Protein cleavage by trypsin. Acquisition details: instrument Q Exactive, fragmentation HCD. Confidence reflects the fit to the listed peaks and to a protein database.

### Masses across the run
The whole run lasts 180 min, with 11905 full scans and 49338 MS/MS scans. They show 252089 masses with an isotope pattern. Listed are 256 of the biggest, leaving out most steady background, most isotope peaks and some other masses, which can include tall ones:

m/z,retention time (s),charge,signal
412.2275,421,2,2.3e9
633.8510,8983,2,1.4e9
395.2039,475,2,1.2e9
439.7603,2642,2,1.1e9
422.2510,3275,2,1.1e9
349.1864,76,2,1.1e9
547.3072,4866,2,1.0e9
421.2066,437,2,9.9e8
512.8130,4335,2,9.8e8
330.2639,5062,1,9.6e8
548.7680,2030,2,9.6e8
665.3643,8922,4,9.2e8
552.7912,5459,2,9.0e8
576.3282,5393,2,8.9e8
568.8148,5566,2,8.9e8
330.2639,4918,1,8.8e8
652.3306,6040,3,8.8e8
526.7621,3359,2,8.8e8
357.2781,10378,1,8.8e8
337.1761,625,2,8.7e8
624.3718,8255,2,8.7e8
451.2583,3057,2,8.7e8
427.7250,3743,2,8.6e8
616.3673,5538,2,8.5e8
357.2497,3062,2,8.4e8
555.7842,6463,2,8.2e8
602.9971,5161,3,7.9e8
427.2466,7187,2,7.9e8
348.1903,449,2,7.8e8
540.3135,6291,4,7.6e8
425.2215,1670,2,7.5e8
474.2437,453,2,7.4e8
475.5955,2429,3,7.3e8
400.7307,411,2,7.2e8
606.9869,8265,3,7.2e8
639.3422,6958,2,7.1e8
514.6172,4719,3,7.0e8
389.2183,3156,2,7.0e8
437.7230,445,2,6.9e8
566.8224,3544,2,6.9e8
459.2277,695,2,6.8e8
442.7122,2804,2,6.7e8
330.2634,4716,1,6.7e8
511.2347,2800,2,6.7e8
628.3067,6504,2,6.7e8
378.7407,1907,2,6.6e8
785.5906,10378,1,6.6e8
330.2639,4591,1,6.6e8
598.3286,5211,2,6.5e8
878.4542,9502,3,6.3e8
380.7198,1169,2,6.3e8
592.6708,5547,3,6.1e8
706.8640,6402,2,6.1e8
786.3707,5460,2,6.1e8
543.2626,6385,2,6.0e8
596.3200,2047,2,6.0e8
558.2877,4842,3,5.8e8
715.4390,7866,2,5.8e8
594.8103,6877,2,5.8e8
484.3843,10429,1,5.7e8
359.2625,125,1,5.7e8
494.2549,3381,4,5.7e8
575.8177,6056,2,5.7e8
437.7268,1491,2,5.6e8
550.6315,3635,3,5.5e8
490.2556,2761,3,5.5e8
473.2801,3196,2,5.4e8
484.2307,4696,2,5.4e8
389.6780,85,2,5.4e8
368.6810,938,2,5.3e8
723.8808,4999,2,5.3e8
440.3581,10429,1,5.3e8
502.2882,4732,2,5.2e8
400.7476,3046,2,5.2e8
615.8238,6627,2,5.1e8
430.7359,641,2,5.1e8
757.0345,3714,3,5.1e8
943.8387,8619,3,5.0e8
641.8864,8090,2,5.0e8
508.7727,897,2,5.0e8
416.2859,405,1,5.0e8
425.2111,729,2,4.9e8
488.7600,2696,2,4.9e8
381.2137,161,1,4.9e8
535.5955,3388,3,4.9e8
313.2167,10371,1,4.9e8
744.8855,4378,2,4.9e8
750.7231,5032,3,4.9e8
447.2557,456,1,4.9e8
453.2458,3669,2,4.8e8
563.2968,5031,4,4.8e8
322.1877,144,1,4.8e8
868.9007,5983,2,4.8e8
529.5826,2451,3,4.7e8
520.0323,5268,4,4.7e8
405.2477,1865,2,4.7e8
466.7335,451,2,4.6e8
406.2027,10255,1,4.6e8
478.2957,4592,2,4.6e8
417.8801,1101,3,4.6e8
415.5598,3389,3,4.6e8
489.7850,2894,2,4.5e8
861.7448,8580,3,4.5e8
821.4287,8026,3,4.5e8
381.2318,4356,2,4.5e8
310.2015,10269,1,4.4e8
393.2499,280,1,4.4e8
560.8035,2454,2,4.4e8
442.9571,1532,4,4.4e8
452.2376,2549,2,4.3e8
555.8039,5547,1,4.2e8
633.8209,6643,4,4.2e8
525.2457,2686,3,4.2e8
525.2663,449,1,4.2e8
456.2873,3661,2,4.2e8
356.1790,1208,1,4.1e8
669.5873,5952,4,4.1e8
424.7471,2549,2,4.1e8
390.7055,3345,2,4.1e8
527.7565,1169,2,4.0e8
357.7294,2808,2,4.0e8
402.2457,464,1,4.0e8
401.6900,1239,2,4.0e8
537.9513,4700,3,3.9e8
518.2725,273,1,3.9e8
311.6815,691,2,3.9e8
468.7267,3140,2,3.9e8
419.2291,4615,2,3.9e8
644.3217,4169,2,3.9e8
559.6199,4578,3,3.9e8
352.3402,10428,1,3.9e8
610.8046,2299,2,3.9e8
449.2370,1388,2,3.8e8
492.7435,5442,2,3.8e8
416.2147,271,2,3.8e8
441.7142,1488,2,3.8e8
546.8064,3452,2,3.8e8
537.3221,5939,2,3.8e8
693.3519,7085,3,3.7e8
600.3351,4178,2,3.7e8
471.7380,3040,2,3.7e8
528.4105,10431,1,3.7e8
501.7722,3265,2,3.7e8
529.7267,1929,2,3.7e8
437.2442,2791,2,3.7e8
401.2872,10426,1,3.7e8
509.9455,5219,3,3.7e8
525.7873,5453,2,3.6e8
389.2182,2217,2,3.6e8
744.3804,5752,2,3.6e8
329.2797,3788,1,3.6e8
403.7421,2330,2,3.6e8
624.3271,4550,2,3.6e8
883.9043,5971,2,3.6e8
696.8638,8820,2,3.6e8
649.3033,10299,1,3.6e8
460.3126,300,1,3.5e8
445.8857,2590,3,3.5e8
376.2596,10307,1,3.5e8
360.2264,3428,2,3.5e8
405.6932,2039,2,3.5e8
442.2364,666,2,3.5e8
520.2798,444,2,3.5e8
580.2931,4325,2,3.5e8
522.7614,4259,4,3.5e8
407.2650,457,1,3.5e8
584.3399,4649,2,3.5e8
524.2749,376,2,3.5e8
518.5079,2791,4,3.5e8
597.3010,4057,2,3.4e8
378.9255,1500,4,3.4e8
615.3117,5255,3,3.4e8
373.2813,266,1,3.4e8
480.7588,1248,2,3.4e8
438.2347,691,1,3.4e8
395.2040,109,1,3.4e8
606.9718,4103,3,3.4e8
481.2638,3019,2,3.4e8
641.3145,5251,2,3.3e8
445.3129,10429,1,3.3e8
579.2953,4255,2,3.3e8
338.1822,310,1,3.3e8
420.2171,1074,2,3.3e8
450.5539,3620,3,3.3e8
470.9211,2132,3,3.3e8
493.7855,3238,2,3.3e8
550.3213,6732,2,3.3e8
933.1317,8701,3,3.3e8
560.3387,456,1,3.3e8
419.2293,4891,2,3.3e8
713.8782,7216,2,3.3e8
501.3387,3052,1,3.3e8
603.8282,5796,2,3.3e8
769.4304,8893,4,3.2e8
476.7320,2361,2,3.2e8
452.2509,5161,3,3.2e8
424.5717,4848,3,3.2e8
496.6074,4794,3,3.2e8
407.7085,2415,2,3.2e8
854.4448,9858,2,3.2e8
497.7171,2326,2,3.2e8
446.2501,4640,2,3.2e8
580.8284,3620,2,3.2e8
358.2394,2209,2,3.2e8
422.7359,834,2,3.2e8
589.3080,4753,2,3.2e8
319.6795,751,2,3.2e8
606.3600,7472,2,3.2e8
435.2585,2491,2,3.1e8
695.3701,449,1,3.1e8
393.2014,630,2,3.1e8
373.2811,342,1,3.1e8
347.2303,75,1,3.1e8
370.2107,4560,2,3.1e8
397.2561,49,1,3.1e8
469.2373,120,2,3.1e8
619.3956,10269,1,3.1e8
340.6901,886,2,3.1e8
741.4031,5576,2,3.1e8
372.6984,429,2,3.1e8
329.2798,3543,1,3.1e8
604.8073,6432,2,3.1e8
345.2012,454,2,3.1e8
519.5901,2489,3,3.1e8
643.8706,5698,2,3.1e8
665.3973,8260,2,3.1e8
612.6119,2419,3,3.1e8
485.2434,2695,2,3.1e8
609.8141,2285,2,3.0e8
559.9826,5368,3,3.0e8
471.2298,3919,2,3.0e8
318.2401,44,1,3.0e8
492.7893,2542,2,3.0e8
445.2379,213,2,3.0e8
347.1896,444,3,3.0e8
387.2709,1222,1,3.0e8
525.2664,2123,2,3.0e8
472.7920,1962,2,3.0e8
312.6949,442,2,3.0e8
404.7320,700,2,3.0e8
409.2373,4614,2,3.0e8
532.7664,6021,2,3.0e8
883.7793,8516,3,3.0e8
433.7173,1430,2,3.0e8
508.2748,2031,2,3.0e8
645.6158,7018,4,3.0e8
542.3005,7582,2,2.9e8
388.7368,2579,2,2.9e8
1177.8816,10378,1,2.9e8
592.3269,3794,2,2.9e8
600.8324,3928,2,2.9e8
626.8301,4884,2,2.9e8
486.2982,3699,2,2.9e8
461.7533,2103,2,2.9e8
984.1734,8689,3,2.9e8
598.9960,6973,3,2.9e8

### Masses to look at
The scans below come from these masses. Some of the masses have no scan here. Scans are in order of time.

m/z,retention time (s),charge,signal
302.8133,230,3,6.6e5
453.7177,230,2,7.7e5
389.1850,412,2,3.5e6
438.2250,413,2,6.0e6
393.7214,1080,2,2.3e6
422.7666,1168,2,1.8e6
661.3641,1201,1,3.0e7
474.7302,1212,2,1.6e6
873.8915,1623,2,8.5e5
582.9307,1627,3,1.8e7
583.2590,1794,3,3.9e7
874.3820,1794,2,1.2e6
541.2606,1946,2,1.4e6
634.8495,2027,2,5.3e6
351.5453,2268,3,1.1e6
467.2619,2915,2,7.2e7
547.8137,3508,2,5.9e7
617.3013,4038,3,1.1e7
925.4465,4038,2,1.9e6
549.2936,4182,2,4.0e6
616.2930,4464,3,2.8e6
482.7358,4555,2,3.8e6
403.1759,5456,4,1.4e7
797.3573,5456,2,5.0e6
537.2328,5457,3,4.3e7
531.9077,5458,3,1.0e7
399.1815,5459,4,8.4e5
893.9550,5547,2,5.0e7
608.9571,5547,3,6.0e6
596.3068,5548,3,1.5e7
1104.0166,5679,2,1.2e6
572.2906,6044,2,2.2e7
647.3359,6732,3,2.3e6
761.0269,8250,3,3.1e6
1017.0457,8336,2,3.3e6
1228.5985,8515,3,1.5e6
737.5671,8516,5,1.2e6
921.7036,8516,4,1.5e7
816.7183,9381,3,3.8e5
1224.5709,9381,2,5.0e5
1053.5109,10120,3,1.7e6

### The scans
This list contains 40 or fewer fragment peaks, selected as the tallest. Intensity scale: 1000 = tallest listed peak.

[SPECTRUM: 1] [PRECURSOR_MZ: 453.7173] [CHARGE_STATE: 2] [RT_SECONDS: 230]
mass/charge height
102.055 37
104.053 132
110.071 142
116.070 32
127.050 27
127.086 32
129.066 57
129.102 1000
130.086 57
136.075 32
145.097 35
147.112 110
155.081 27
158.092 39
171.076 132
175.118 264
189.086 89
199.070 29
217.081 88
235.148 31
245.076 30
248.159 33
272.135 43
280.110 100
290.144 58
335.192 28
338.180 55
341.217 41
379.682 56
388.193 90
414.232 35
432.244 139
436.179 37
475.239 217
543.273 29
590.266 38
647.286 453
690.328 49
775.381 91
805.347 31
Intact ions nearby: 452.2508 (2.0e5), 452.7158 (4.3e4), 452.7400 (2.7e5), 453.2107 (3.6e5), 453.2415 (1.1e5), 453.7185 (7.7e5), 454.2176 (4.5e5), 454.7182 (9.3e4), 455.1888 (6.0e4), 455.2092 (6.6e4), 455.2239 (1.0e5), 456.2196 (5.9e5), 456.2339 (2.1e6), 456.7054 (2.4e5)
Identified fragments: 104.053 = Imm-M, 110.071 = Imm-H, 136.075 = Imm-Y, 158.092 = y1-NH3, 175.118 = y1, 379.682 = y6-NH3²⁺, 388.193 = y6²⁺, 475.239 = y3, 590.266 = y4, 647.286 = y5, 775.381 = y6
Best candidate: MKGDYHR (confidence 95%)

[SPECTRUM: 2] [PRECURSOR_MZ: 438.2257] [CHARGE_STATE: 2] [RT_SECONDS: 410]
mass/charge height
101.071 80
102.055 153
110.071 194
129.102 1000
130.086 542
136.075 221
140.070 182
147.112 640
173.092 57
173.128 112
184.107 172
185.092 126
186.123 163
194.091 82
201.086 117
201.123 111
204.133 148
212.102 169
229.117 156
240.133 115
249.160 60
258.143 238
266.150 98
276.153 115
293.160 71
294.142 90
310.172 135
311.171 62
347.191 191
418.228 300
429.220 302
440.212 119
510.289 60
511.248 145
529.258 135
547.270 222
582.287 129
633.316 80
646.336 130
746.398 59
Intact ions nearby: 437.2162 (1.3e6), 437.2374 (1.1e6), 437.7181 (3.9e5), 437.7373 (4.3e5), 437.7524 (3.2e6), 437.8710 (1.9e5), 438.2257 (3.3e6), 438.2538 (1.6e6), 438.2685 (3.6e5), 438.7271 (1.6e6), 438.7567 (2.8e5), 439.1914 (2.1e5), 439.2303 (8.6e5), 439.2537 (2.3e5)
Identified fragments: 101.071 = a1, 102.055 = Imm-E, 129.102 = y1-H2O, 130.086 = y1-NH3, 147.112 = y1, 173.092 = internal EA-CO, 173.128 = internal TV-CO, 201.086 = internal EA, 201.123 = internal TV, 212.102 = b2-H2O, 229.117 = internal VE, 258.143 = y2-H2O, 276.153 = y2, 311.171 = b3-H2O, 347.191 = y3, 418.228 = y4, 429.220 = precursor-H2O²⁺, 440.212 = b4-H2O, 511.248 = b5-H2O, 529.258 = b5, 547.270 = y5, 582.287 = b6-H2O, 646.336 = y6
Best candidate: QTVEAAEK (confidence 99%)

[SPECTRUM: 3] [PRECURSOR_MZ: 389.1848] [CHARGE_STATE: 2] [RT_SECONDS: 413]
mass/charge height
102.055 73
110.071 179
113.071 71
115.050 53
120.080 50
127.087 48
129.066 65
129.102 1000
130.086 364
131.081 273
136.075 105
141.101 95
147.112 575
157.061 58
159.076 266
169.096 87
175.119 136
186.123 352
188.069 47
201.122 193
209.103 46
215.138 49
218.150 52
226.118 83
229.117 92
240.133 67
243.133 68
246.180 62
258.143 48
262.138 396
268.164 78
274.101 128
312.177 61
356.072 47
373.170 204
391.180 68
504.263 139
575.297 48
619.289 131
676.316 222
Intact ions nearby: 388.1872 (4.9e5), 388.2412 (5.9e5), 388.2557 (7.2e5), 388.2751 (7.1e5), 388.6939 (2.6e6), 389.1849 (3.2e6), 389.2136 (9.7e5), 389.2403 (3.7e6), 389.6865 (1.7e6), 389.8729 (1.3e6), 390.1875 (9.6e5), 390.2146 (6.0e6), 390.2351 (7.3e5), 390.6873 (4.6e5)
Identified fragments: 102.055 = Imm-E, 129.102 = y1-H2O, 130.086 = y1-NH3, 131.081 = a2, 147.112 = y1, 159.076 = b2, 201.122 = internal DL-CO, 215.138 = internal LE-CO, 229.117 = internal DL, 243.133 = internal LE, 262.138 = y2, 274.101 = b3, 373.170 = y3-H2O, 391.180 = y3, 504.263 = y4, 619.289 = y5, 676.316 = y6
Best candidate: TGDLEDK (confidence 99%)

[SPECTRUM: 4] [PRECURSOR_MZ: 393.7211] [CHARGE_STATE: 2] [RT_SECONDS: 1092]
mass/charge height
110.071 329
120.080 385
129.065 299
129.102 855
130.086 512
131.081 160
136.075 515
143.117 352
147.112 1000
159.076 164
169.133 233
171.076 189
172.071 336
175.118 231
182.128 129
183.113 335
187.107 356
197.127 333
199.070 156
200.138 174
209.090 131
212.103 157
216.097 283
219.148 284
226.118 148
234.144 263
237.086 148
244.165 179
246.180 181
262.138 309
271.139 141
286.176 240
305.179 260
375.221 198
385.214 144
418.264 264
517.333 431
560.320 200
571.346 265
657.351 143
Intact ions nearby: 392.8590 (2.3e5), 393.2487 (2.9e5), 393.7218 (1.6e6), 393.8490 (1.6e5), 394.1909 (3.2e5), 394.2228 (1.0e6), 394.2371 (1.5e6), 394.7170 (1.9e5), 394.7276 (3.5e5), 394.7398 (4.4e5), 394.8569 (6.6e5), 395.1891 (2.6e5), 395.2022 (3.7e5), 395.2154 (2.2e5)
Identified fragments: 129.102 = y1-H2O, 130.086 = y1-NH3, 147.112 = y1, 199.070 = b2-NH3, 216.097 = b2, 262.138 = y2, 286.176 = y5²⁺, 375.221 = y3, 571.346 = y5
Best candidate: TNPVLDK (confidence 40%) / none of these (confidence 60%)

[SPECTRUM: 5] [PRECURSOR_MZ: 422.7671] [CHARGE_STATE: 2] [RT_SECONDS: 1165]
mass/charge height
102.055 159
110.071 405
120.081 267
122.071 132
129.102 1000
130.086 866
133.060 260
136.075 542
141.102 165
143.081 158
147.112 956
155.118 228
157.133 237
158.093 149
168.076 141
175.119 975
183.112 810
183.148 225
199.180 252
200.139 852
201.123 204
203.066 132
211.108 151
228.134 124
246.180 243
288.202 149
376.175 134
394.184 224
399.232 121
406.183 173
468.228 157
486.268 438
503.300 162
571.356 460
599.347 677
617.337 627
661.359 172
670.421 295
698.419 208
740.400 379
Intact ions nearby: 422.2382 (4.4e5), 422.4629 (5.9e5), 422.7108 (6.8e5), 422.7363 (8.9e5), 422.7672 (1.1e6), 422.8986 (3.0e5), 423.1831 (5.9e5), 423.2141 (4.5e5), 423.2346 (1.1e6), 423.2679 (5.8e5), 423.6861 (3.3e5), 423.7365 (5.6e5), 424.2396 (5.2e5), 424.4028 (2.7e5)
Identified fragments: 102.055 = Imm-E, 129.102 = y1-H2O, 130.086 = y1-NH3, 147.112 = y1, 246.180 = y2, 486.268 = b4, 571.356 = a5, 599.347 = b5, 670.421 = y6-H2O, 698.419 = b6
Best candidate: RESILVK (confidence 50%) / ELRSIVK (confidence 5%) / none of these (confidence 45%)
The fragments do not clearly separate these candidates.

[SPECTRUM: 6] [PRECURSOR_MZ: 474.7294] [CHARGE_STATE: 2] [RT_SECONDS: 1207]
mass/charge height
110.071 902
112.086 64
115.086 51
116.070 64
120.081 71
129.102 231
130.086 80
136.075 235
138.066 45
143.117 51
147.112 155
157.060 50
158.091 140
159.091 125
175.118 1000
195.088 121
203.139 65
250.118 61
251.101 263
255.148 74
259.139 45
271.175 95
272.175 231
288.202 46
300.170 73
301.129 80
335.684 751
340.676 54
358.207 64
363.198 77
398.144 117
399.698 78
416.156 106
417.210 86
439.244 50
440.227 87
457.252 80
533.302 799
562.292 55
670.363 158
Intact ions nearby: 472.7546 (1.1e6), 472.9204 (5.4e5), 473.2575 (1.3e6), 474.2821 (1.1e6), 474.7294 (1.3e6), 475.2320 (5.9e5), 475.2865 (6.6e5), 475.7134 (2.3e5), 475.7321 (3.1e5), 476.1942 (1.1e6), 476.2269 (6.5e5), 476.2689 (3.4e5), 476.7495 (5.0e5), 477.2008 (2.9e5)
Identified fragments: 110.071 = Imm-H, 112.086 = Imm-R-NH3, 136.075 = Imm-Y, 158.091 = y1-NH3, 175.118 = y1, 195.088 = internal HG, 251.101 = a2, 259.139 = y2-NH3, 301.129 = internal YH, 335.684 = y6²⁺, 363.198 = y3, 398.144 = b3-H2O, 416.156 = b3, 417.210 = y7²⁺, 533.302 = y5, 670.363 = y6
Best candidate: DYHGLSTR (confidence 85%) / none of these (confidence 15%)

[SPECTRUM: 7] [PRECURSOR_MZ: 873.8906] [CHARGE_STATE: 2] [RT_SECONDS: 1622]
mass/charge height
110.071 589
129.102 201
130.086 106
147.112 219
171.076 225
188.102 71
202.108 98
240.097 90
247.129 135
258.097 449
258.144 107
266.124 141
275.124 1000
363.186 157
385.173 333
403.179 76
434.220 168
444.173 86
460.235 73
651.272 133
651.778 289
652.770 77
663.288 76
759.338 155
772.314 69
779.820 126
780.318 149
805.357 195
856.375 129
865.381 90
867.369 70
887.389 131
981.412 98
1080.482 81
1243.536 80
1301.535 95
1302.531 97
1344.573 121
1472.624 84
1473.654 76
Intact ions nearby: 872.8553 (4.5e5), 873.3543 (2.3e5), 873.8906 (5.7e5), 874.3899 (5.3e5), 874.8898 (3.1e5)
Identified fragments: 110.071 = Imm-H, 129.102 = y1-H2O, 130.086 = y1-NH3, 147.112 = y1, 247.129 = a2, 258.144 = y2-H2O, 266.124 = internal HQ, 275.124 = b2, 363.186 = y3, 385.173 = b3-H2O, 403.179 = b3, 434.220 = y4, 663.288 = y6, 805.357 = y14²⁺, 865.381 = precursor-NH3²⁺, 867.369 = y8, 981.412 = y9, 1080.482 = y10, 1243.536 = y11, 1344.573 = y12, 1472.624 = y13
Best candidate: HHQTYVNGFNDASEK (confidence 99%)

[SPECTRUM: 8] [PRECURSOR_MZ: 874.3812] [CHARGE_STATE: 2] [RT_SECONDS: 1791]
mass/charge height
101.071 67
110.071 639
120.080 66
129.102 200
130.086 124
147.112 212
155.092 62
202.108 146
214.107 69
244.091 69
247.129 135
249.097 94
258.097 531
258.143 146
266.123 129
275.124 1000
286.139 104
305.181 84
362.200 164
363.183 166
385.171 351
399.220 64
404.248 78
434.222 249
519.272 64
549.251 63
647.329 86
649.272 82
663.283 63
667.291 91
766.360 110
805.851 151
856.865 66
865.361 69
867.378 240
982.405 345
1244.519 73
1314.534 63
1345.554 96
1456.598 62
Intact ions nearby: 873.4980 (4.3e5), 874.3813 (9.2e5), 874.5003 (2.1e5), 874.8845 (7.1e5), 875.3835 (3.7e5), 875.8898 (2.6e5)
Relative to scan 7, the neutral mass is about 0.98 Da heavier. Recurring here: scan 7's b2, y1, y3, y4, y6 and y8. Moved by the same mass, divided by the ion's charge: scan 7's y9 to 982.405, y11 to 1244.519, y14²⁺ to 805.851.
Identified fragments: 101.071 = Imm-Q, 110.071 = Imm-H, 120.080 = Imm-F, 129.102 = y1-H2O, 130.086 = y1-NH3, 147.112 = y1, 247.129 = a2, 258.143 = y2-H2O, 266.123 = internal HQ, 275.124 = b2, 363.183 = y3, 385.171 = b3-H2O, 434.222 = y4, 549.251 = y5, 649.272 = b5-H2O, 663.283 = y6, 667.291 = b5, 766.360 = b6, 805.851 = y14²⁺, 867.378 = y8, 982.405 = y9, 1244.519 = y11, 1314.534 = b11, 1456.598 = y13-NH3
Best candidate: HHQTYVN(deam)GFNDASEK (confidence 99%)

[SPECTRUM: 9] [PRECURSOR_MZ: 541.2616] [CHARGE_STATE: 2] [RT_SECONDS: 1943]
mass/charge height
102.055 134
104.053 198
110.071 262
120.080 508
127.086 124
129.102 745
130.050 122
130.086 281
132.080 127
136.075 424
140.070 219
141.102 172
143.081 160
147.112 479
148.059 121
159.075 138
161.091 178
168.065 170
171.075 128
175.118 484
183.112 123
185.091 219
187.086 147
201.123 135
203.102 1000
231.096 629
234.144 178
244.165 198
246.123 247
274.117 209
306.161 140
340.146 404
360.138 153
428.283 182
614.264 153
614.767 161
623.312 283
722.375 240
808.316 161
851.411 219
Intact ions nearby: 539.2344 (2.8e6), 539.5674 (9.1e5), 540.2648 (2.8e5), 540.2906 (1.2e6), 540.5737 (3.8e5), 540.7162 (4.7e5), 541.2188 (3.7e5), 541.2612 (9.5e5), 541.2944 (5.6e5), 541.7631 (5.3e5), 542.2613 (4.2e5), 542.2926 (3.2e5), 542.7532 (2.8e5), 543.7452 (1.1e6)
Identified fragments: 102.055 = Imm-E, 120.080 = Imm-F, 129.102 = y1-H2O, 130.086 = y1-NH3, 147.112 = y1, 203.102 = a2, 231.096 = b2, 234.144 = y2, 360.138 = b3, 623.312 = y6, 722.375 = y7
Best candidate: TEEVGNFASK (confidence 99%)

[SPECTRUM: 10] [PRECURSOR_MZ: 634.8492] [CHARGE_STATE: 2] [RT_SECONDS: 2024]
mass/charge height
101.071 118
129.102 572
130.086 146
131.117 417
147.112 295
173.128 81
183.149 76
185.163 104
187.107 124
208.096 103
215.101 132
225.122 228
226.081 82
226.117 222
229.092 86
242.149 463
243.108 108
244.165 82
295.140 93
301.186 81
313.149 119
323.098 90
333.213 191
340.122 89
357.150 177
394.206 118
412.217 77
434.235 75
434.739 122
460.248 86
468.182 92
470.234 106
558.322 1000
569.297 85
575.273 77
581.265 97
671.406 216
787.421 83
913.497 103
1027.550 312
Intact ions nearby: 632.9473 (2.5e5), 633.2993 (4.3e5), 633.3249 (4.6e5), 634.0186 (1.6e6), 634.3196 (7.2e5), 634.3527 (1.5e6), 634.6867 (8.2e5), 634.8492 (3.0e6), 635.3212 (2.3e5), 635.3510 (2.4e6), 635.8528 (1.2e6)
Identified fragments: 101.071 = Imm-Q, 129.102 = y1-H2O, 130.086 = y1-NH3, 147.112 = y1, 187.107 = internal SV, 225.122 = b2-NH3, 226.117 = internal PQ, 229.092 = internal NN, 242.149 = b2, 243.108 = internal QN, 295.140 = internal PQS-H2O, 313.149 = internal PQS, 333.213 = y3, 357.150 = internal QNN, 412.217 = internal PQSV, 470.234 = b4, 558.322 = y5, 569.297 = y10-H2O²⁺, 581.265 = b5-NH3, 671.406 = y6, 1027.550 = y9
Best candidate: IQNNQLPQSVK (confidence 99%)

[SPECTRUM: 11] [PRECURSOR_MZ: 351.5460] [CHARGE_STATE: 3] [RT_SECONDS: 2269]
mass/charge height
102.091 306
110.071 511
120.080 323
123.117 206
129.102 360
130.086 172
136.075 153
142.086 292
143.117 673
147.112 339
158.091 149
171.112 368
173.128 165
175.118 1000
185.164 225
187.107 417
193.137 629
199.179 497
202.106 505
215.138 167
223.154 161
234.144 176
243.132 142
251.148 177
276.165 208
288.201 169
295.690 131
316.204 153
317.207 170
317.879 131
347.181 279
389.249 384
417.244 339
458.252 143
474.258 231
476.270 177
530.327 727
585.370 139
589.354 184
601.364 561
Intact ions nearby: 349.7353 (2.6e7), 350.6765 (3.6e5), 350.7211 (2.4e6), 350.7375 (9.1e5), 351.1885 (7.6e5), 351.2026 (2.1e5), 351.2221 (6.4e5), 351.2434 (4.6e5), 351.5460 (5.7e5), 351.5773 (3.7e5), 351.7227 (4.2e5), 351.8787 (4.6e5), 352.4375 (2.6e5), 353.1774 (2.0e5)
Identified fragments: no assignments
Best candidate: unidentified

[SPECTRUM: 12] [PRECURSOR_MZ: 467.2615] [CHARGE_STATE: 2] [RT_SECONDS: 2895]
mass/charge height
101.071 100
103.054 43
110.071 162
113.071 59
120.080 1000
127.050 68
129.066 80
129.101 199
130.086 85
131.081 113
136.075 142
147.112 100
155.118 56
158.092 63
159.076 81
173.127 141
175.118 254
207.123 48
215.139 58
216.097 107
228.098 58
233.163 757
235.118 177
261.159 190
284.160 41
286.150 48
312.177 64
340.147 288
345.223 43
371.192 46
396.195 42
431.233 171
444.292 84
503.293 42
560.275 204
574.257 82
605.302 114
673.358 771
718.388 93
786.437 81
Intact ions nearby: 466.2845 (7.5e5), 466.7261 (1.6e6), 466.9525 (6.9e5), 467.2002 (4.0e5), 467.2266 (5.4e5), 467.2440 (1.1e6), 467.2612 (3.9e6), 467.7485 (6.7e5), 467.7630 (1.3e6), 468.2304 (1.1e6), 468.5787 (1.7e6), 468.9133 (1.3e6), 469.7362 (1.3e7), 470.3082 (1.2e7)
Identified fragments: 101.071 = Imm-Q, 120.080 = Imm-F, 158.092 = y1-NH3, 175.118 = y1, 233.163 = a2, 261.159 = b2, 286.150 = y2-NH3, 371.192 = internal LEQ, 431.233 = y3, 560.275 = y4, 673.358 = y5, 786.437 = y6
Best candidate: FILEQQR (confidence 99%)

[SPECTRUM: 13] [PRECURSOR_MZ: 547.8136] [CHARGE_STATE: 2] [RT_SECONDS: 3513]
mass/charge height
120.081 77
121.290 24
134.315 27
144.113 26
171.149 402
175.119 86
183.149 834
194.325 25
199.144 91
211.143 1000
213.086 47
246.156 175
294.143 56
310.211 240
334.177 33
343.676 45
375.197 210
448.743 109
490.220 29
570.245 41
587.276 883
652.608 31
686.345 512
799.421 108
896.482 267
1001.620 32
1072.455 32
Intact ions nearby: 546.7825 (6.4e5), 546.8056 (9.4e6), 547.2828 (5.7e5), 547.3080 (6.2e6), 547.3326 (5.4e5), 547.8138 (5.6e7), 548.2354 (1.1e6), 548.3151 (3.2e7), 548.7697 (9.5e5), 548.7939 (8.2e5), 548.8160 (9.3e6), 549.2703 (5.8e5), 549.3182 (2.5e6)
Identified fragments: 171.149 = a2, 175.119 = y1, 183.149 = internal PI-CO, 199.144 = b2, 211.143 = internal PI, 213.086 = internal PD, 246.156 = y2, 294.143 = y5²⁺, 310.211 = internal VPI, 343.676 = y6²⁺, 375.197 = y3, 448.743 = y8²⁺, 490.220 = y4, 570.245 = y5-NH3, 587.276 = y5, 686.345 = y6, 799.421 = y7, 896.482 = y8
Best candidate: VVPIVPDEAR (confidence 99%)

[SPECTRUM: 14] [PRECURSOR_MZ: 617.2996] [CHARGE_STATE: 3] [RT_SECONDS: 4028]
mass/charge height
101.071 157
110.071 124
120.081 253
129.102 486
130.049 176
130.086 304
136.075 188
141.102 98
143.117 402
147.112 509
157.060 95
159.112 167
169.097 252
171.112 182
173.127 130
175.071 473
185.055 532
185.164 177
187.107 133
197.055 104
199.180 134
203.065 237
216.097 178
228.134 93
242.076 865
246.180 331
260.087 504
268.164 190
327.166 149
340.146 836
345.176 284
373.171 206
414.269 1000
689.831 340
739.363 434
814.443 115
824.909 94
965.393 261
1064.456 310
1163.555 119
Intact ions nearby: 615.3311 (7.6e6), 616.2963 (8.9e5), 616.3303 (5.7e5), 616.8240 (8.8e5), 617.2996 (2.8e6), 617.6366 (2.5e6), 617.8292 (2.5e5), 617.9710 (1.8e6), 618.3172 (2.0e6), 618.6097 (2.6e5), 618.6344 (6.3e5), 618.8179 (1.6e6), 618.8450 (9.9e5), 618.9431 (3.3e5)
Identified fragments: 101.071 = Imm-Q, 120.081 = Imm-F, 129.102 = y1-H2O, 130.086 = y1-NH3, 141.102 = internal PA-CO, 143.117 = internal GI-CO, 147.112 = y1, 159.112 = y3²⁺, 169.097 = internal PA, 171.112 = internal GI, 175.071 = a2, 185.055 = b2-H2O, 187.107 = internal VS, 203.065 = b2, 216.097 = internal SQ, 242.076 = b3-H2O, 246.180 = y2, 260.087 = b3, 268.164 = internal PAV, 345.176 = a4, 373.171 = b4, 414.269 = y4, 689.831 = y12²⁺, 739.363 = y13²⁺, 814.443 = y7, 1163.555 = y10
Best candidate: DSGIVSQSFDERDPAVK (confidence 99%)

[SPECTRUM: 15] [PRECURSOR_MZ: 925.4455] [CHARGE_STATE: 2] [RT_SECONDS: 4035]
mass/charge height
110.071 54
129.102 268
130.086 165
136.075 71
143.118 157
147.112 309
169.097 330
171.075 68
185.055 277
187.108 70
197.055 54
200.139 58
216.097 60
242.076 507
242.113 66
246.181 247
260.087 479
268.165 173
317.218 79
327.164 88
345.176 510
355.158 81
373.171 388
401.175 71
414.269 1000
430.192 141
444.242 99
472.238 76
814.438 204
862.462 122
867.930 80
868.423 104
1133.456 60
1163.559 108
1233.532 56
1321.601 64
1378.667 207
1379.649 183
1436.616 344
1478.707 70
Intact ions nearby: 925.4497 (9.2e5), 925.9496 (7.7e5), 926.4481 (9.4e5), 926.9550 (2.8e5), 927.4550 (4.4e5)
Same neutral mass as scan 14, in a different charge state and at about the same time. Shared peaks include that scan's b3, b4, y1, y2, y4, y7 and y10.
Identified fragments: 129.102 = y1-H2O, 130.086 = y1-NH3, 147.112 = y1, 169.097 = internal PA, 185.055 = b2-H2O, 187.108 = internal VS, 216.097 = internal SQ, 242.076 = b3-H2O, 246.181 = y2, 260.087 = b3, 268.165 = internal PAV, 317.218 = y3, 345.176 = a4, 355.158 = b4-H2O, 373.171 = b4, 401.175 = internal DER, 414.269 = y4, 444.242 = a5, 472.238 = b5, 814.438 = y7, 867.930 = y16²⁺, 1163.559 = y10, 1321.601 = b12, 1378.667 = y12, 1436.616 = b13
Best candidate: DSGIVSQSFDERDPAVK (confidence 99%)

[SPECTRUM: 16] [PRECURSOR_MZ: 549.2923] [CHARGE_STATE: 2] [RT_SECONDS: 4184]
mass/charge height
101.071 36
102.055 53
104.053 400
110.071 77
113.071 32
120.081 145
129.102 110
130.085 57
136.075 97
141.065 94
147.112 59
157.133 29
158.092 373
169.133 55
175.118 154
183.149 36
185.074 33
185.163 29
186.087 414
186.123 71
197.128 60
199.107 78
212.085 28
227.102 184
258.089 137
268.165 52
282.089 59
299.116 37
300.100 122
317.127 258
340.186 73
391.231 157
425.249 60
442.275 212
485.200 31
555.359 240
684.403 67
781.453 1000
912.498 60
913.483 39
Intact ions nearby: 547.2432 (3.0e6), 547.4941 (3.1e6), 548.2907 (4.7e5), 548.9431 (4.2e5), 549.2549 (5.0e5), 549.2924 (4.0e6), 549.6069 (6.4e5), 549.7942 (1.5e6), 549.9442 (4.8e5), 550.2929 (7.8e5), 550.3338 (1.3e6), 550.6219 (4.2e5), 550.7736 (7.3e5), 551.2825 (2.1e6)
Identified fragments: 102.055 = Imm-E, 104.053 = Imm-M, 158.092 = a2, 169.133 = internal PV-CO, 175.118 = y1, 186.087 = b2, 197.128 = internal PV, 199.107 = internal PE-CO, 227.102 = internal PE, 268.165 = internal PVA, 299.116 = b3-H2O, 300.100 = b3-NH3, 317.127 = b3, 340.186 = internal PEL, 391.231 = y7²⁺, 425.249 = y4-NH3, 442.275 = y4, 555.359 = y5, 684.403 = y6, 781.453 = y7, 912.498 = y8
Best candidate: NAMPELPVAR (confidence 99%)

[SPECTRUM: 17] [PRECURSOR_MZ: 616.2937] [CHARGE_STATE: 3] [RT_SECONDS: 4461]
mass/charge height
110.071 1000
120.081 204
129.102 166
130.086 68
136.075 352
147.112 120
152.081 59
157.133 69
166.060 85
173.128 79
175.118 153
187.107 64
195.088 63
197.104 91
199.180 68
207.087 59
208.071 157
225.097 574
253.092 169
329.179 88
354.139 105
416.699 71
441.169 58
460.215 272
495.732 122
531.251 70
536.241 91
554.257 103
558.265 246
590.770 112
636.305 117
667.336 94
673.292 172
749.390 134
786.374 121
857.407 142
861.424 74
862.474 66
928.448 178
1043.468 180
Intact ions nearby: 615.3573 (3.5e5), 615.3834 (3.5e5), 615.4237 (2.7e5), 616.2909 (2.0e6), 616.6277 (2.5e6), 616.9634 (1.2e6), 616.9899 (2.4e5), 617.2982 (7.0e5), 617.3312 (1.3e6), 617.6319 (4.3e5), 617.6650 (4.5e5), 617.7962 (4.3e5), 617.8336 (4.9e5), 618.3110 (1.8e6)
Identified fragments: no assignments
Best candidate: no confident match

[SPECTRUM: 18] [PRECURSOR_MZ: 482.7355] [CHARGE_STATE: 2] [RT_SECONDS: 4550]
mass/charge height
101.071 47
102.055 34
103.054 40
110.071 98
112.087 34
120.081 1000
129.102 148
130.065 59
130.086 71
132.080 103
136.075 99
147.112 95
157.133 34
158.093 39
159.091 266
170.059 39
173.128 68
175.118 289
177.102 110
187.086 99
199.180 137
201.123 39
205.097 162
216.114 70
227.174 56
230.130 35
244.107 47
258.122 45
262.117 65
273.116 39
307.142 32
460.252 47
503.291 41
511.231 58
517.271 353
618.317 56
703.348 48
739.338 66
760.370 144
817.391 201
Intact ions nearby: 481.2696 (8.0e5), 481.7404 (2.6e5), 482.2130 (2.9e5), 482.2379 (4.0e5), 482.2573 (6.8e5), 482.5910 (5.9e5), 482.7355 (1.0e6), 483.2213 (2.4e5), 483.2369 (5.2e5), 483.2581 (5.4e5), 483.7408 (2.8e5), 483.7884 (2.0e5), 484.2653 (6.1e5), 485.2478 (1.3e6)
Identified fragments: 112.087 = Imm-R-NH3, 120.081 = Imm-F, 158.093 = y1-NH3, 159.091 = Imm-W, 175.118 = y1, 177.102 = a2, 187.086 = b2-H2O, 205.097 = b2, 244.107 = b3-H2O, 262.117 = b3, 273.116 = y2-NH3, 460.252 = y4, 517.271 = y5, 703.348 = y6, 760.370 = y7, 817.391 = y8
Best candidate: FGGWGGLDR (confidence 99%)

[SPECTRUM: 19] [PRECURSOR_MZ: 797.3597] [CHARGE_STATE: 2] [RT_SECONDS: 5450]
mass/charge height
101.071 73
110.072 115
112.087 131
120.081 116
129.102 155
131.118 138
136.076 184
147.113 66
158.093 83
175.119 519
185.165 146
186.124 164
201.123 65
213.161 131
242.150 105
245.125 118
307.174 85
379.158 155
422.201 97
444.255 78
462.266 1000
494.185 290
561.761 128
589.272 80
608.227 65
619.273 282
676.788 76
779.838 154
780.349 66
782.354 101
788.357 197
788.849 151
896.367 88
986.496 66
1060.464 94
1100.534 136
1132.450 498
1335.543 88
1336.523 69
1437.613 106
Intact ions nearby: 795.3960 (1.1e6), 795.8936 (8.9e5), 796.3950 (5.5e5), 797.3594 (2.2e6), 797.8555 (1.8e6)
Identified fragments: 101.071 = Imm-Q, 112.087 = Imm-R-NH3, 120.081 = Imm-F, 136.076 = Imm-Y, 158.093 = y1-NH3, 175.119 = y1, 201.123 = internal SL, 242.150 = b2, 245.125 = y2-NH3, 379.158 = b3, 444.255 = y4-H2O, 462.266 = y4, 494.185 = b4, 608.227 = b5, 676.788 = y11²⁺, 788.357 = precursor-H2O²⁺, 788.849 = precursor-NH3²⁺, 986.496 = y8, 1100.534 = y9, 1132.450 = b9, 1335.543 = y11-NH3
Best candidate: IQDDNVYFDSLSR plus a sodium ion in place of a proton (+21.982 Da), site not determined (confidence 90%)

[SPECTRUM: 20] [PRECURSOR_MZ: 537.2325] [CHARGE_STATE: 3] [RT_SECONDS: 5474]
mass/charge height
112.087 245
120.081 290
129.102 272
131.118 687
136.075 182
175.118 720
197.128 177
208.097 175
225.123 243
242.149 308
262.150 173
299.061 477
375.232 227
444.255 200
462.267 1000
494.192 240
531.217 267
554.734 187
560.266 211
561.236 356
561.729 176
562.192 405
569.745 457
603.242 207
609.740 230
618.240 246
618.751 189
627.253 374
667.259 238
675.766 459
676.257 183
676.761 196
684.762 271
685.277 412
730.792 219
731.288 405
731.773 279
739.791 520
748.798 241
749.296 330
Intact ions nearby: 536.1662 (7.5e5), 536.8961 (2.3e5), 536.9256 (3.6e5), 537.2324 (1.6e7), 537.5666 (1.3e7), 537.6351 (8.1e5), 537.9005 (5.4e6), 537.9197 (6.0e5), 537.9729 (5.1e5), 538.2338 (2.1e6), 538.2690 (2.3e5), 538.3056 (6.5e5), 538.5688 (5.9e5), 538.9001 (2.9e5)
Against scan 19, this peptide measures about 15.97 Da heavier. Recurring here: that scan's b2, y1 and y4. Shifted by that mass, divided by the ion's charge: scan 19's y11²⁺ to 684.762.
Identified fragments: 112.087 = Imm-R-NH3, 120.081 = Imm-F, 136.075 = Imm-Y, 175.118 = y1, 225.123 = b2-NH3, 242.149 = b2, 262.150 = y2, 375.232 = y3, 444.255 = y4-H2O, 462.267 = y4, 531.217 = precursor-H2O³⁺, 561.236 = y9-NH3²⁺, 569.745 = y9²⁺, 618.240 = y10-H2O²⁺, 618.751 = y10-NH3²⁺, 627.253 = y10²⁺, 675.766 = y11-H2O²⁺, 676.257 = y11-NH3²⁺, 676.761 = y11-NH3²⁺ M+1, 684.762 = y11²⁺, 739.791 = y12-H2O²⁺, 748.798 = y12²⁺, 749.296 = y12²⁺ M+1
Best candidate: IQDDNVYFDSLSR with a calcium ion in place of two protons (+37.947 Da); the site is not settled (confidence 90%)

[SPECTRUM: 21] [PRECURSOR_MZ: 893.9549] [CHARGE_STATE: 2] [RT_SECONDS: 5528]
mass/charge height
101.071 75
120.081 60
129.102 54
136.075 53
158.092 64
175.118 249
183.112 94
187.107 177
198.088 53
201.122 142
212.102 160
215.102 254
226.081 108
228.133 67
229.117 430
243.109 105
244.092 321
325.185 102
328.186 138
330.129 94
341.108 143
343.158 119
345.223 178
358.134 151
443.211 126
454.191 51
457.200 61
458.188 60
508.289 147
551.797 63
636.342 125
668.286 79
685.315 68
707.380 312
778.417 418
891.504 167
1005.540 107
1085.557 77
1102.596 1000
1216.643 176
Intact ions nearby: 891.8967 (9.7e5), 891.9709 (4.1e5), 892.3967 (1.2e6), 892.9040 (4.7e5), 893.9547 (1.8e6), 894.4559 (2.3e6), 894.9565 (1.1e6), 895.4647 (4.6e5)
Identified fragments: 101.071 = Imm-Q, 136.075 = Imm-Y, 158.092 = y1-NH3, 175.118 = y1, 187.107 = internal DV-CO, 201.122 = a2, 212.102 = internal NP, 215.102 = internal DV, 228.133 = internal NL, 229.117 = b2, 243.109 = internal QN, 244.092 = internal DQ, 325.185 = internal PNL, 328.186 = b3, 330.129 = internal DVD, 343.158 = internal VDQ, 345.223 = y3, 358.134 = internal DQN, 443.211 = b4, 457.200 = internal VDQN, 458.188 = internal DVDQ, 508.289 = y4, 551.797 = y10²⁺, 636.342 = y5, 668.286 = b6-NH3, 685.315 = b6, 707.380 = y6, 778.417 = y7, 891.504 = y8, 1005.540 = y9, 1085.557 = y10-NH3, 1102.596 = y10, 1216.643 = y11
Best candidate: IDVDQNPNLAAQYGIR (confidence 99%)

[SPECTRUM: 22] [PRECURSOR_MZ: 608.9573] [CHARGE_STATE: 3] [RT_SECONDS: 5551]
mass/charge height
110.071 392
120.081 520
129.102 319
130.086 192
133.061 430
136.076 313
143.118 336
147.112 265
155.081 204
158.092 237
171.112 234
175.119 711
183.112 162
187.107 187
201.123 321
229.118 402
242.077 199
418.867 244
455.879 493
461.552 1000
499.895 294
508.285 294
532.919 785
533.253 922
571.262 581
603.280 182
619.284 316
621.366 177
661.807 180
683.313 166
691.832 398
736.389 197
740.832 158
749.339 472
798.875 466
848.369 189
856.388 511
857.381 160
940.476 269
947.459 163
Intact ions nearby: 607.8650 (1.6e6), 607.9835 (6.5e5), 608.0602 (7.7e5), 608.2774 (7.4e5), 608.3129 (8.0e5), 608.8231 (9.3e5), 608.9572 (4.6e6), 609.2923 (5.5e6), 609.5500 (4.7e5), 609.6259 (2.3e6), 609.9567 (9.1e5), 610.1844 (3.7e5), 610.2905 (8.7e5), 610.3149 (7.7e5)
Identified fragments: no assignments
Best candidate: no reliable match

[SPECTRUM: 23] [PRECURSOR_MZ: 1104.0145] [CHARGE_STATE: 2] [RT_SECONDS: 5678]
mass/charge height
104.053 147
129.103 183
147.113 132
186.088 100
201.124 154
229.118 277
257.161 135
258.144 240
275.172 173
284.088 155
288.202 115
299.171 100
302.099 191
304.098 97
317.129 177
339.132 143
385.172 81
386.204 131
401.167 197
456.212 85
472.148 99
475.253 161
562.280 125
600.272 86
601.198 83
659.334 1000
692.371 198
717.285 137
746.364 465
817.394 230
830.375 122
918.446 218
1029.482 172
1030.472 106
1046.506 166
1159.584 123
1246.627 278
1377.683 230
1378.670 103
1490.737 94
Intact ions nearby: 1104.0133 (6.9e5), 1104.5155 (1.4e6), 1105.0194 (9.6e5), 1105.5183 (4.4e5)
Identified fragments: 104.053 = Imm-M, 129.103 = y1-H2O, 147.113 = y1, 186.088 = internal GQ, 201.124 = a2, 229.118 = b2, 257.161 = y2-H2O, 258.144 = a3, 275.172 = y2, 284.088 = internal EGD-H2O, 299.171 = internal GQL, 302.099 = internal EGD, 304.098 = internal GDM, 317.129 = internal MGQ, 385.172 = internal PSAE, 386.204 = y3-H2O, 401.167 = b4, 475.253 = y4, 562.280 = y5, 659.334 = y6, 717.285 = b7, 746.364 = y7, 817.394 = y8, 830.375 = b8, 918.446 = y9, 1029.482 = y10-NH3, 1046.506 = y10, 1159.584 = y11, 1246.627 = y12, 1377.683 = y13, 1490.737 = y14
Best candidate: VEGDMGQLMSIQTASPSAEQK (confidence 99%)

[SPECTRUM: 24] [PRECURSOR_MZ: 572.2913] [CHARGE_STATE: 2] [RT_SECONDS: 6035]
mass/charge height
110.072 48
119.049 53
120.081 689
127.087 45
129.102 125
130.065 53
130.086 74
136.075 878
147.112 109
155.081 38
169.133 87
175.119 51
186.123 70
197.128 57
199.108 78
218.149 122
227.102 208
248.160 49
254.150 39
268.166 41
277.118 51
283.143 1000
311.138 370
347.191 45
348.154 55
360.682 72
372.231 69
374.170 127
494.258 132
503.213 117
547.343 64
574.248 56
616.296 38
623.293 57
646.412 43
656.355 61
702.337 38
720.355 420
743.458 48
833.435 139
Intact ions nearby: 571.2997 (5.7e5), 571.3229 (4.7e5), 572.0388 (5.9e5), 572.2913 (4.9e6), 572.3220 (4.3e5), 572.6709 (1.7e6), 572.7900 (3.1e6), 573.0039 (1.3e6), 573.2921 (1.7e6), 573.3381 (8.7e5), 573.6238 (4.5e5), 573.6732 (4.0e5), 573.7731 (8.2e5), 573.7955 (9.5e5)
Identified fragments: 120.081 = Imm-F, 129.102 = y1-H2O, 130.086 = y1-NH3, 136.075 = Imm-Y, 147.112 = y1, 199.108 = internal PE-CO, 218.149 = y2, 227.102 = internal PE, 277.118 = internal EF, 283.143 = a2, 311.138 = b2, 347.191 = y3, 348.154 = internal FEA, 360.682 = y6²⁺, 374.170 = internal PEF, 494.258 = y4, 503.213 = internal PEFE, 574.248 = internal PEFEA, 623.293 = y5, 702.337 = y6-H2O, 720.355 = y6, 833.435 = y7
Best candidate: YFLPEFEAK (confidence 99%)

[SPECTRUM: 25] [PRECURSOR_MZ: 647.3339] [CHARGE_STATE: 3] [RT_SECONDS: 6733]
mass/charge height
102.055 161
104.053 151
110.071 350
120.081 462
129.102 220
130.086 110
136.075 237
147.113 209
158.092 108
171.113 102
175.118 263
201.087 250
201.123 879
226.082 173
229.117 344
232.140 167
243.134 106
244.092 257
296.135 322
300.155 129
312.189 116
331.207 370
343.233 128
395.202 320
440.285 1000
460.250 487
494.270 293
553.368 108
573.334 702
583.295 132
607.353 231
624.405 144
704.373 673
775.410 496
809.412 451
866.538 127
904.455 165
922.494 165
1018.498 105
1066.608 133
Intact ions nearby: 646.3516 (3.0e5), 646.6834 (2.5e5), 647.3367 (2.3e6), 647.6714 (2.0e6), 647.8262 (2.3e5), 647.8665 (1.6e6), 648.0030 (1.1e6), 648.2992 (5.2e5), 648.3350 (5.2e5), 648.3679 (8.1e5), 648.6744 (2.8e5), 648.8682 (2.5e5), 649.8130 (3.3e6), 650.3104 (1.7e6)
Identified fragments: 102.055 = Imm-E, 104.053 = Imm-M, 110.071 = Imm-H, 158.092 = y1-NH3, 175.118 = y1, 201.087 = internal EA, 201.123 = internal LS, 226.082 = internal NE-H2O, 229.117 = internal DI, 232.140 = y2, 243.134 = internal LE, 244.092 = internal NE, 296.135 = b3, 331.207 = y3, 395.202 = b4, 460.250 = y4, 494.270 = b5, 573.334 = y5, 583.295 = b11²⁺, 607.353 = b6, 704.373 = y6, 775.410 = y7, 809.412 = b8, 904.455 = y8, 922.494 = b9, 1018.498 = y9
Best candidate: TGHVVLSDINEAMLEVGR (confidence 99%)

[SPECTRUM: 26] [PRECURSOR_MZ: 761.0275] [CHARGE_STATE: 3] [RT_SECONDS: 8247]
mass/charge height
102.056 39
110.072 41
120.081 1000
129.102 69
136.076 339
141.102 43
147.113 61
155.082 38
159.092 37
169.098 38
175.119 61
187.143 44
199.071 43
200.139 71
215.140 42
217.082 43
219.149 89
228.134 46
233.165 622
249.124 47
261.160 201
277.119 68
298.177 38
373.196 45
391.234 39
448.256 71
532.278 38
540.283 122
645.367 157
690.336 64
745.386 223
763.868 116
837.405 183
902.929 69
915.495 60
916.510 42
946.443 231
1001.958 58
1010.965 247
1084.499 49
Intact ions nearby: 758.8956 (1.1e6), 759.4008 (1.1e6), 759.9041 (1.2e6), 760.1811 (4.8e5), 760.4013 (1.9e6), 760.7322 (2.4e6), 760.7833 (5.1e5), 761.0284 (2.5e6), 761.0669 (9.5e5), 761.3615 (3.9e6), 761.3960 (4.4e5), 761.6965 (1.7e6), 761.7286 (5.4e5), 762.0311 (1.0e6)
Identified fragments: 102.056 = Imm-E, 120.081 = Imm-F, 136.076 = Imm-Y, 175.119 = y1, 199.071 = internal ES-H2O, 217.082 = internal ES, 233.165 = a2, 249.124 = internal FE-CO, 261.160 = b2, 277.119 = internal FE, 532.278 = y5, 540.283 = y9²⁺, 645.367 = y6, 690.336 = y12²⁺, 763.868 = y13²⁺, 837.405 = y14²⁺, 902.929 = y15²⁺, 946.443 = y16²⁺, 1001.958 = y17-H2O²⁺, 1010.965 = y17²⁺, 1084.499 = y18²⁺
Best candidate: LFESMFFNADRYDLSNVGR (confidence 99%)

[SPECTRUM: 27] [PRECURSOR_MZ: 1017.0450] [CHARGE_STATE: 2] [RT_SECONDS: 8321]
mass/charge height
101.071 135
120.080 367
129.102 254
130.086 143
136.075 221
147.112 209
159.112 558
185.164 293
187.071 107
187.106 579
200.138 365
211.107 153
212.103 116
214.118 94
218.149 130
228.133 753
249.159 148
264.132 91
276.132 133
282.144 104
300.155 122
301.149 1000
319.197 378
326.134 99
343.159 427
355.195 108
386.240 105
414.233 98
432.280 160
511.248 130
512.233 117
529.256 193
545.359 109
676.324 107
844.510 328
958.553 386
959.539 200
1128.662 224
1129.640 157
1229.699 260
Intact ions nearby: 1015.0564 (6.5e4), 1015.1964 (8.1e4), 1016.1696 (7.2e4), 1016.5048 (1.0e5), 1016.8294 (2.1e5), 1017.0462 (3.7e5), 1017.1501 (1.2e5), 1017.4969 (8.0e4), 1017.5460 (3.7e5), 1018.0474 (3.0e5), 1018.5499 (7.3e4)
Identified fragments: 101.071 = Imm-Q, 120.080 = Imm-F, 129.102 = y1-H2O, 130.086 = y1-NH3, 147.112 = y1, 159.112 = a2, 187.106 = b2, 200.138 = y2-H2O, 212.103 = internal NP, 214.118 = internal VN, 218.149 = y2, 228.133 = internal NL, 276.132 = internal FQ, 282.144 = internal PTT-H2O, 300.155 = internal PTT, 301.149 = b3, 319.197 = y3, 343.159 = internal NLD, 386.240 = a4, 414.233 = b4, 432.280 = y4, 511.248 = b5-H2O, 512.233 = b5-NH3, 529.256 = b5, 545.359 = y5, 676.324 = b6, 844.510 = y8, 958.553 = y9, 1128.662 = y11, 1229.699 = y12
Best candidate: SVNLDFQTGINPTTLLTAK (confidence 60%) / SVNLDFQTGLNPTTLLTAK (confidence 40%)
These differ only by I and L, which have the same mass.

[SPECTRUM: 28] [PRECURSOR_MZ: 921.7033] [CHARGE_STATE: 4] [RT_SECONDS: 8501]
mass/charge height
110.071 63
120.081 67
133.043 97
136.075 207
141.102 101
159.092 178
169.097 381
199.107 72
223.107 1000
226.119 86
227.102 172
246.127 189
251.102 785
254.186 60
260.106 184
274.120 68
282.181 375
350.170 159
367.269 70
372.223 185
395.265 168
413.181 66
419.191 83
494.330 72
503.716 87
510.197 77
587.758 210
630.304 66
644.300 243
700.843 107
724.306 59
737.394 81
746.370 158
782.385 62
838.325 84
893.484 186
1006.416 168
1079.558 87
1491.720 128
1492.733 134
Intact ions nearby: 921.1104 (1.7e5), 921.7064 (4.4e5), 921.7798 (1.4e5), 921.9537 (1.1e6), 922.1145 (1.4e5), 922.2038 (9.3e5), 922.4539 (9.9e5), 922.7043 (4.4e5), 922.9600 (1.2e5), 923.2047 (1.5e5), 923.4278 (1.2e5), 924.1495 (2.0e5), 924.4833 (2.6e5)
Identified fragments: 110.071 = Imm-H, 133.043 = Imm-C(cam), 136.075 = Imm-Y, 141.102 = internal PA-CO, 159.092 = Imm-W, 169.097 = internal PA, 199.107 = internal PE-CO, 223.107 = a2, 226.119 = internal PQ, 227.102 = internal PE, 246.127 = internal C(cam)L-CO, 251.102 = b2, 260.106 = internal VC(cam), 274.120 = internal C(cam)L, 282.181 = internal PAI, 350.170 = b3, 372.223 = y3, 395.265 = internal PAIL, 413.181 = internal PEW, 494.330 = internal PAILV, 510.197 = b4, 737.394 = y6, 746.370 = y12²⁺, 893.484 = y8, 1079.558 = y9, 1491.720 = y12, 1492.733 = y12 M+1
Best candidate: SYVC(cam)LPESASHDNPAPAILVAPEWWGVVEHPQK (confidence 90%)

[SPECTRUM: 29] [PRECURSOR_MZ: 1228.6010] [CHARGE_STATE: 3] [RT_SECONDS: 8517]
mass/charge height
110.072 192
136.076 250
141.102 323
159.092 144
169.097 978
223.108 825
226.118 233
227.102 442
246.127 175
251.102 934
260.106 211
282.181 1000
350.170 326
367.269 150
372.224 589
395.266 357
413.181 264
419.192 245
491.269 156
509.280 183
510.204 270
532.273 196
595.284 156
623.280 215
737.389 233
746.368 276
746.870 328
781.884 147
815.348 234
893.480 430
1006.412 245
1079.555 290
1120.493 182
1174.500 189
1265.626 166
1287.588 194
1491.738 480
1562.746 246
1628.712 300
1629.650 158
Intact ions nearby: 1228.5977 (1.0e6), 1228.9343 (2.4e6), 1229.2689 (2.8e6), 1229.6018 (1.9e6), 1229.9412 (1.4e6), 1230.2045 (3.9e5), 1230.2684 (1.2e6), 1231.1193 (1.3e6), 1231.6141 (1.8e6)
The same neutral mass as scan 28, at another charge and at about the same time. The peaks in common include scan 28's b3, b4, y3, y6, y8, y9, y12 and y12²⁺.
Identified fragments: 110.072 = Imm-H, 136.076 = Imm-Y, 141.102 = internal PA-CO, 159.092 = Imm-W, 169.097 = internal PA, 223.108 = a2, 226.118 = internal PQ, 227.102 = internal PE, 251.102 = b2, 260.106 = internal VC(cam), 282.181 = internal PAI, 350.170 = b3, 372.224 = y3, 413.181 = internal PEW, 491.269 = y4-H2O, 509.280 = y4, 510.204 = b4, 595.284 = a5, 623.280 = b5, 737.389 = y6, 746.368 = y12²⁺, 746.870 = y12²⁺ M+1, 781.884 = y13²⁺, 893.480 = y8, 1079.555 = y9, 1265.626 = y10, 1491.738 = y12, 1562.746 = y13, 1628.712 = b15
Best candidate: SYVC(cam)LPESASHDNPAPAILVAPEWWGVVEHPQK (confidence 90%)

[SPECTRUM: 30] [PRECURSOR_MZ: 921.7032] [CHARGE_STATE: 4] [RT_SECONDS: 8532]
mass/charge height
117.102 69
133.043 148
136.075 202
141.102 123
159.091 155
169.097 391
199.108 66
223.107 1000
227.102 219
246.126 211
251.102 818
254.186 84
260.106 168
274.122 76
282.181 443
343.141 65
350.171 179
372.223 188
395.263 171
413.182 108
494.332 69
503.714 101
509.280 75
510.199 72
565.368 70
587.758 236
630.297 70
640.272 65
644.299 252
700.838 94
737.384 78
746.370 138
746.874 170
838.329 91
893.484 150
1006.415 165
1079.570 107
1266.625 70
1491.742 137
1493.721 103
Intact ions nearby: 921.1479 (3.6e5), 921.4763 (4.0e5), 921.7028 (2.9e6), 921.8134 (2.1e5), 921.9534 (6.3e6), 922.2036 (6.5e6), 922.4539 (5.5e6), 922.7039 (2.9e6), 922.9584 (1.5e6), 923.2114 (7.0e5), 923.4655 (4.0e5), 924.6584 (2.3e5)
Same precursor as scan 28. Shared peaks include scan 28's b3, b4, y3, y6, y8, y9, y12 and y12²⁺.
Identified fragments: 133.043 = Imm-C(cam), 136.075 = Imm-Y, 141.102 = internal PA-CO, 159.091 = Imm-W, 169.097 = internal PA, 199.108 = internal PE-CO, 223.107 = a2, 227.102 = internal PE, 246.126 = internal C(cam)L-CO, 251.102 = b2, 260.106 = internal VC(cam), 274.122 = internal C(cam)L, 282.181 = internal PAI, 350.171 = b3, 372.223 = y3, 395.263 = internal PAIL, 413.182 = internal PEW, 494.332 = internal PAILV, 509.280 = y4, 510.199 = b4, 565.368 = internal PAILVA, 737.384 = y6, 746.370 = y12²⁺, 746.874 = y12²⁺ M+1, 893.484 = y8, 1079.570 = y9, 1491.742 = y12
Best candidate: SYVC(cam)LPESASHDNPAPAILVAPEWWGVVEHPQK (confidence 90%)

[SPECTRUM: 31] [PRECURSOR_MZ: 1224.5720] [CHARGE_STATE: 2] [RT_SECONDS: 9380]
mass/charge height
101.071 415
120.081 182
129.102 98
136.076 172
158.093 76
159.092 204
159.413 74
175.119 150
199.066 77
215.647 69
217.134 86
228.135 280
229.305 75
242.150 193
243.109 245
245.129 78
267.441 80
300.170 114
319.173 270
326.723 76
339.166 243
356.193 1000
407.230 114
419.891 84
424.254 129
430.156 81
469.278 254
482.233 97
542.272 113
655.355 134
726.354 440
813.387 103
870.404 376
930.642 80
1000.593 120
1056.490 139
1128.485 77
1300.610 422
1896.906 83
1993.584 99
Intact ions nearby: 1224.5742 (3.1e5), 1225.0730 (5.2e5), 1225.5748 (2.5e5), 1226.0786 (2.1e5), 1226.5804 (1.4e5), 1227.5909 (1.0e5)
Identified fragments: 101.071 = Imm-Q, 120.081 = Imm-F, 136.076 = Imm-Y, 158.093 = y1-NH3, 159.092 = Imm-W, 175.119 = y1, 228.135 = b2, 242.150 = internal QL, 243.109 = internal NQ, 245.129 = y2-NH3, 300.170 = internal LW, 319.173 = y3, 339.166 = b3-NH3, 356.193 = b3, 469.278 = b4, 482.233 = y4, 542.272 = internal NQLW, 655.355 = b5, 726.354 = y6, 813.387 = y7, 870.404 = y8, 1056.490 = y9, 1300.610 = y11
Best candidate: LNQLWYNTDPFWGSPFYGSR (confidence 99%)

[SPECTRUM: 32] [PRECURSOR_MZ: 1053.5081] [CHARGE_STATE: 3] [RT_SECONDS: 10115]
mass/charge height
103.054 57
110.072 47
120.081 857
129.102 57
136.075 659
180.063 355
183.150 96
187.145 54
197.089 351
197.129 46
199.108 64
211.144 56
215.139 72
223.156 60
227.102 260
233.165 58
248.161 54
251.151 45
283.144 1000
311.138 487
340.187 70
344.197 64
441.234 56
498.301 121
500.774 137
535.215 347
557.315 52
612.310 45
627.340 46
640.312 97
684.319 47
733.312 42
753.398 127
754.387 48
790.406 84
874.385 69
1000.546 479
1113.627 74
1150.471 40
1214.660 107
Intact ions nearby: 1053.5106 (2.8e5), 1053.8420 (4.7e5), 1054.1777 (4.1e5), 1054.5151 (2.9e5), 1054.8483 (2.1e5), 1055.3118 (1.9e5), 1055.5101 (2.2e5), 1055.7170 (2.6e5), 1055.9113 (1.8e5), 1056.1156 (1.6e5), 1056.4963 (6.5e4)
Identified fragments: no assignments
Best candidate: unknown

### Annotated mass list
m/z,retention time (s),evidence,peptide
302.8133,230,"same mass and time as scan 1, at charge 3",MKGDYHR
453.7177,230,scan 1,MKGDYHR
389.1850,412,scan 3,TGDLEDK
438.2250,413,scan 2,QTVEAAEK
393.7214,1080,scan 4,TNPVLDK (only a guess)
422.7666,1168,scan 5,RESILVK (uncertain)
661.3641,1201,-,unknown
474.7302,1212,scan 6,DYHGLSTR
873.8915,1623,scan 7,HHQTYVNGFNDASEK
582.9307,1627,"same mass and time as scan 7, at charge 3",HHQTYVNGFNDASEK
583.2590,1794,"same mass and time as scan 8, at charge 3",HHQTYVN(deam)GFNDASEK
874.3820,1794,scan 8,HHQTYVN(deam)GFNDASEK
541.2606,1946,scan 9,TEEVGNFASK
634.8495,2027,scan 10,IQNNQLPQSVK
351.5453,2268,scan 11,unknown
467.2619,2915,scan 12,FILEQQR
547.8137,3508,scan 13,VVPIVPDEAR
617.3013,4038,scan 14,DSGIVSQSFDERDPAVK
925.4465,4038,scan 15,DSGIVSQSFDERDPAVK
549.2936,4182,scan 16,NAMPELPVAR
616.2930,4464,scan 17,unknown
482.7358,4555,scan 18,FGGWGGLDR
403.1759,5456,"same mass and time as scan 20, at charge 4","IQDDNVYFDSLSR, carrying a calcium ion in place of two protons (+37.947 Da) at an undetermined site"
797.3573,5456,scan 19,"IQDDNVYFDSLSR, carrying a sodium ion in place of a proton (+21.982 Da) at an undetermined site"
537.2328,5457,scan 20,"IQDDNVYFDSLSR, carrying a calcium ion in place of two protons (+37.947 Da) at an undetermined site"
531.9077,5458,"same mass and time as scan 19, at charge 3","IQDDNVYFDSLSR and a sodium ion in place of a proton (+21.982 Da), position not fixed by the fragments"
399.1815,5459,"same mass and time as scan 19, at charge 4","IQDDNVYFDSLSR, carrying a sodium ion in place of a proton (+21.982 Da) at an undetermined site"
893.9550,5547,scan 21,IDVDQNPNLAAQYGIR
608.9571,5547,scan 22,unknown
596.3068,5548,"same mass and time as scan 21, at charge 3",IDVDQNPNLAAQYGIR
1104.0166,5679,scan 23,VEGDMGQLMSIQTASPSAEQK
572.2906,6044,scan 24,YFLPEFEAK
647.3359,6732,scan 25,TGHVVLSDINEAMLEVGR
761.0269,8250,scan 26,LFESMFFNADRYDLSNVGR
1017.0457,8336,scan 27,SVNLDFQTGINPTTLLTAK (I or L uncertain)
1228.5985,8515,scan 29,SYVC(cam)LPESASHDNPAPAILVAPEWWGVVEHPQK
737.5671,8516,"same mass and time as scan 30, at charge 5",SYVC(cam)LPESASHDNPAPAILVAPEWWGVVEHPQK
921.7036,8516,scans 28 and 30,SYVC(cam)LPESASHDNPAPAILVAPEWWGVVEHPQK
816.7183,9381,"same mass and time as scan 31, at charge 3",LNQLWYNTDPFWGSPFYGSR
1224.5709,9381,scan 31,LNQLWYNTDPFWGSPFYGSR
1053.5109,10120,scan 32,unknown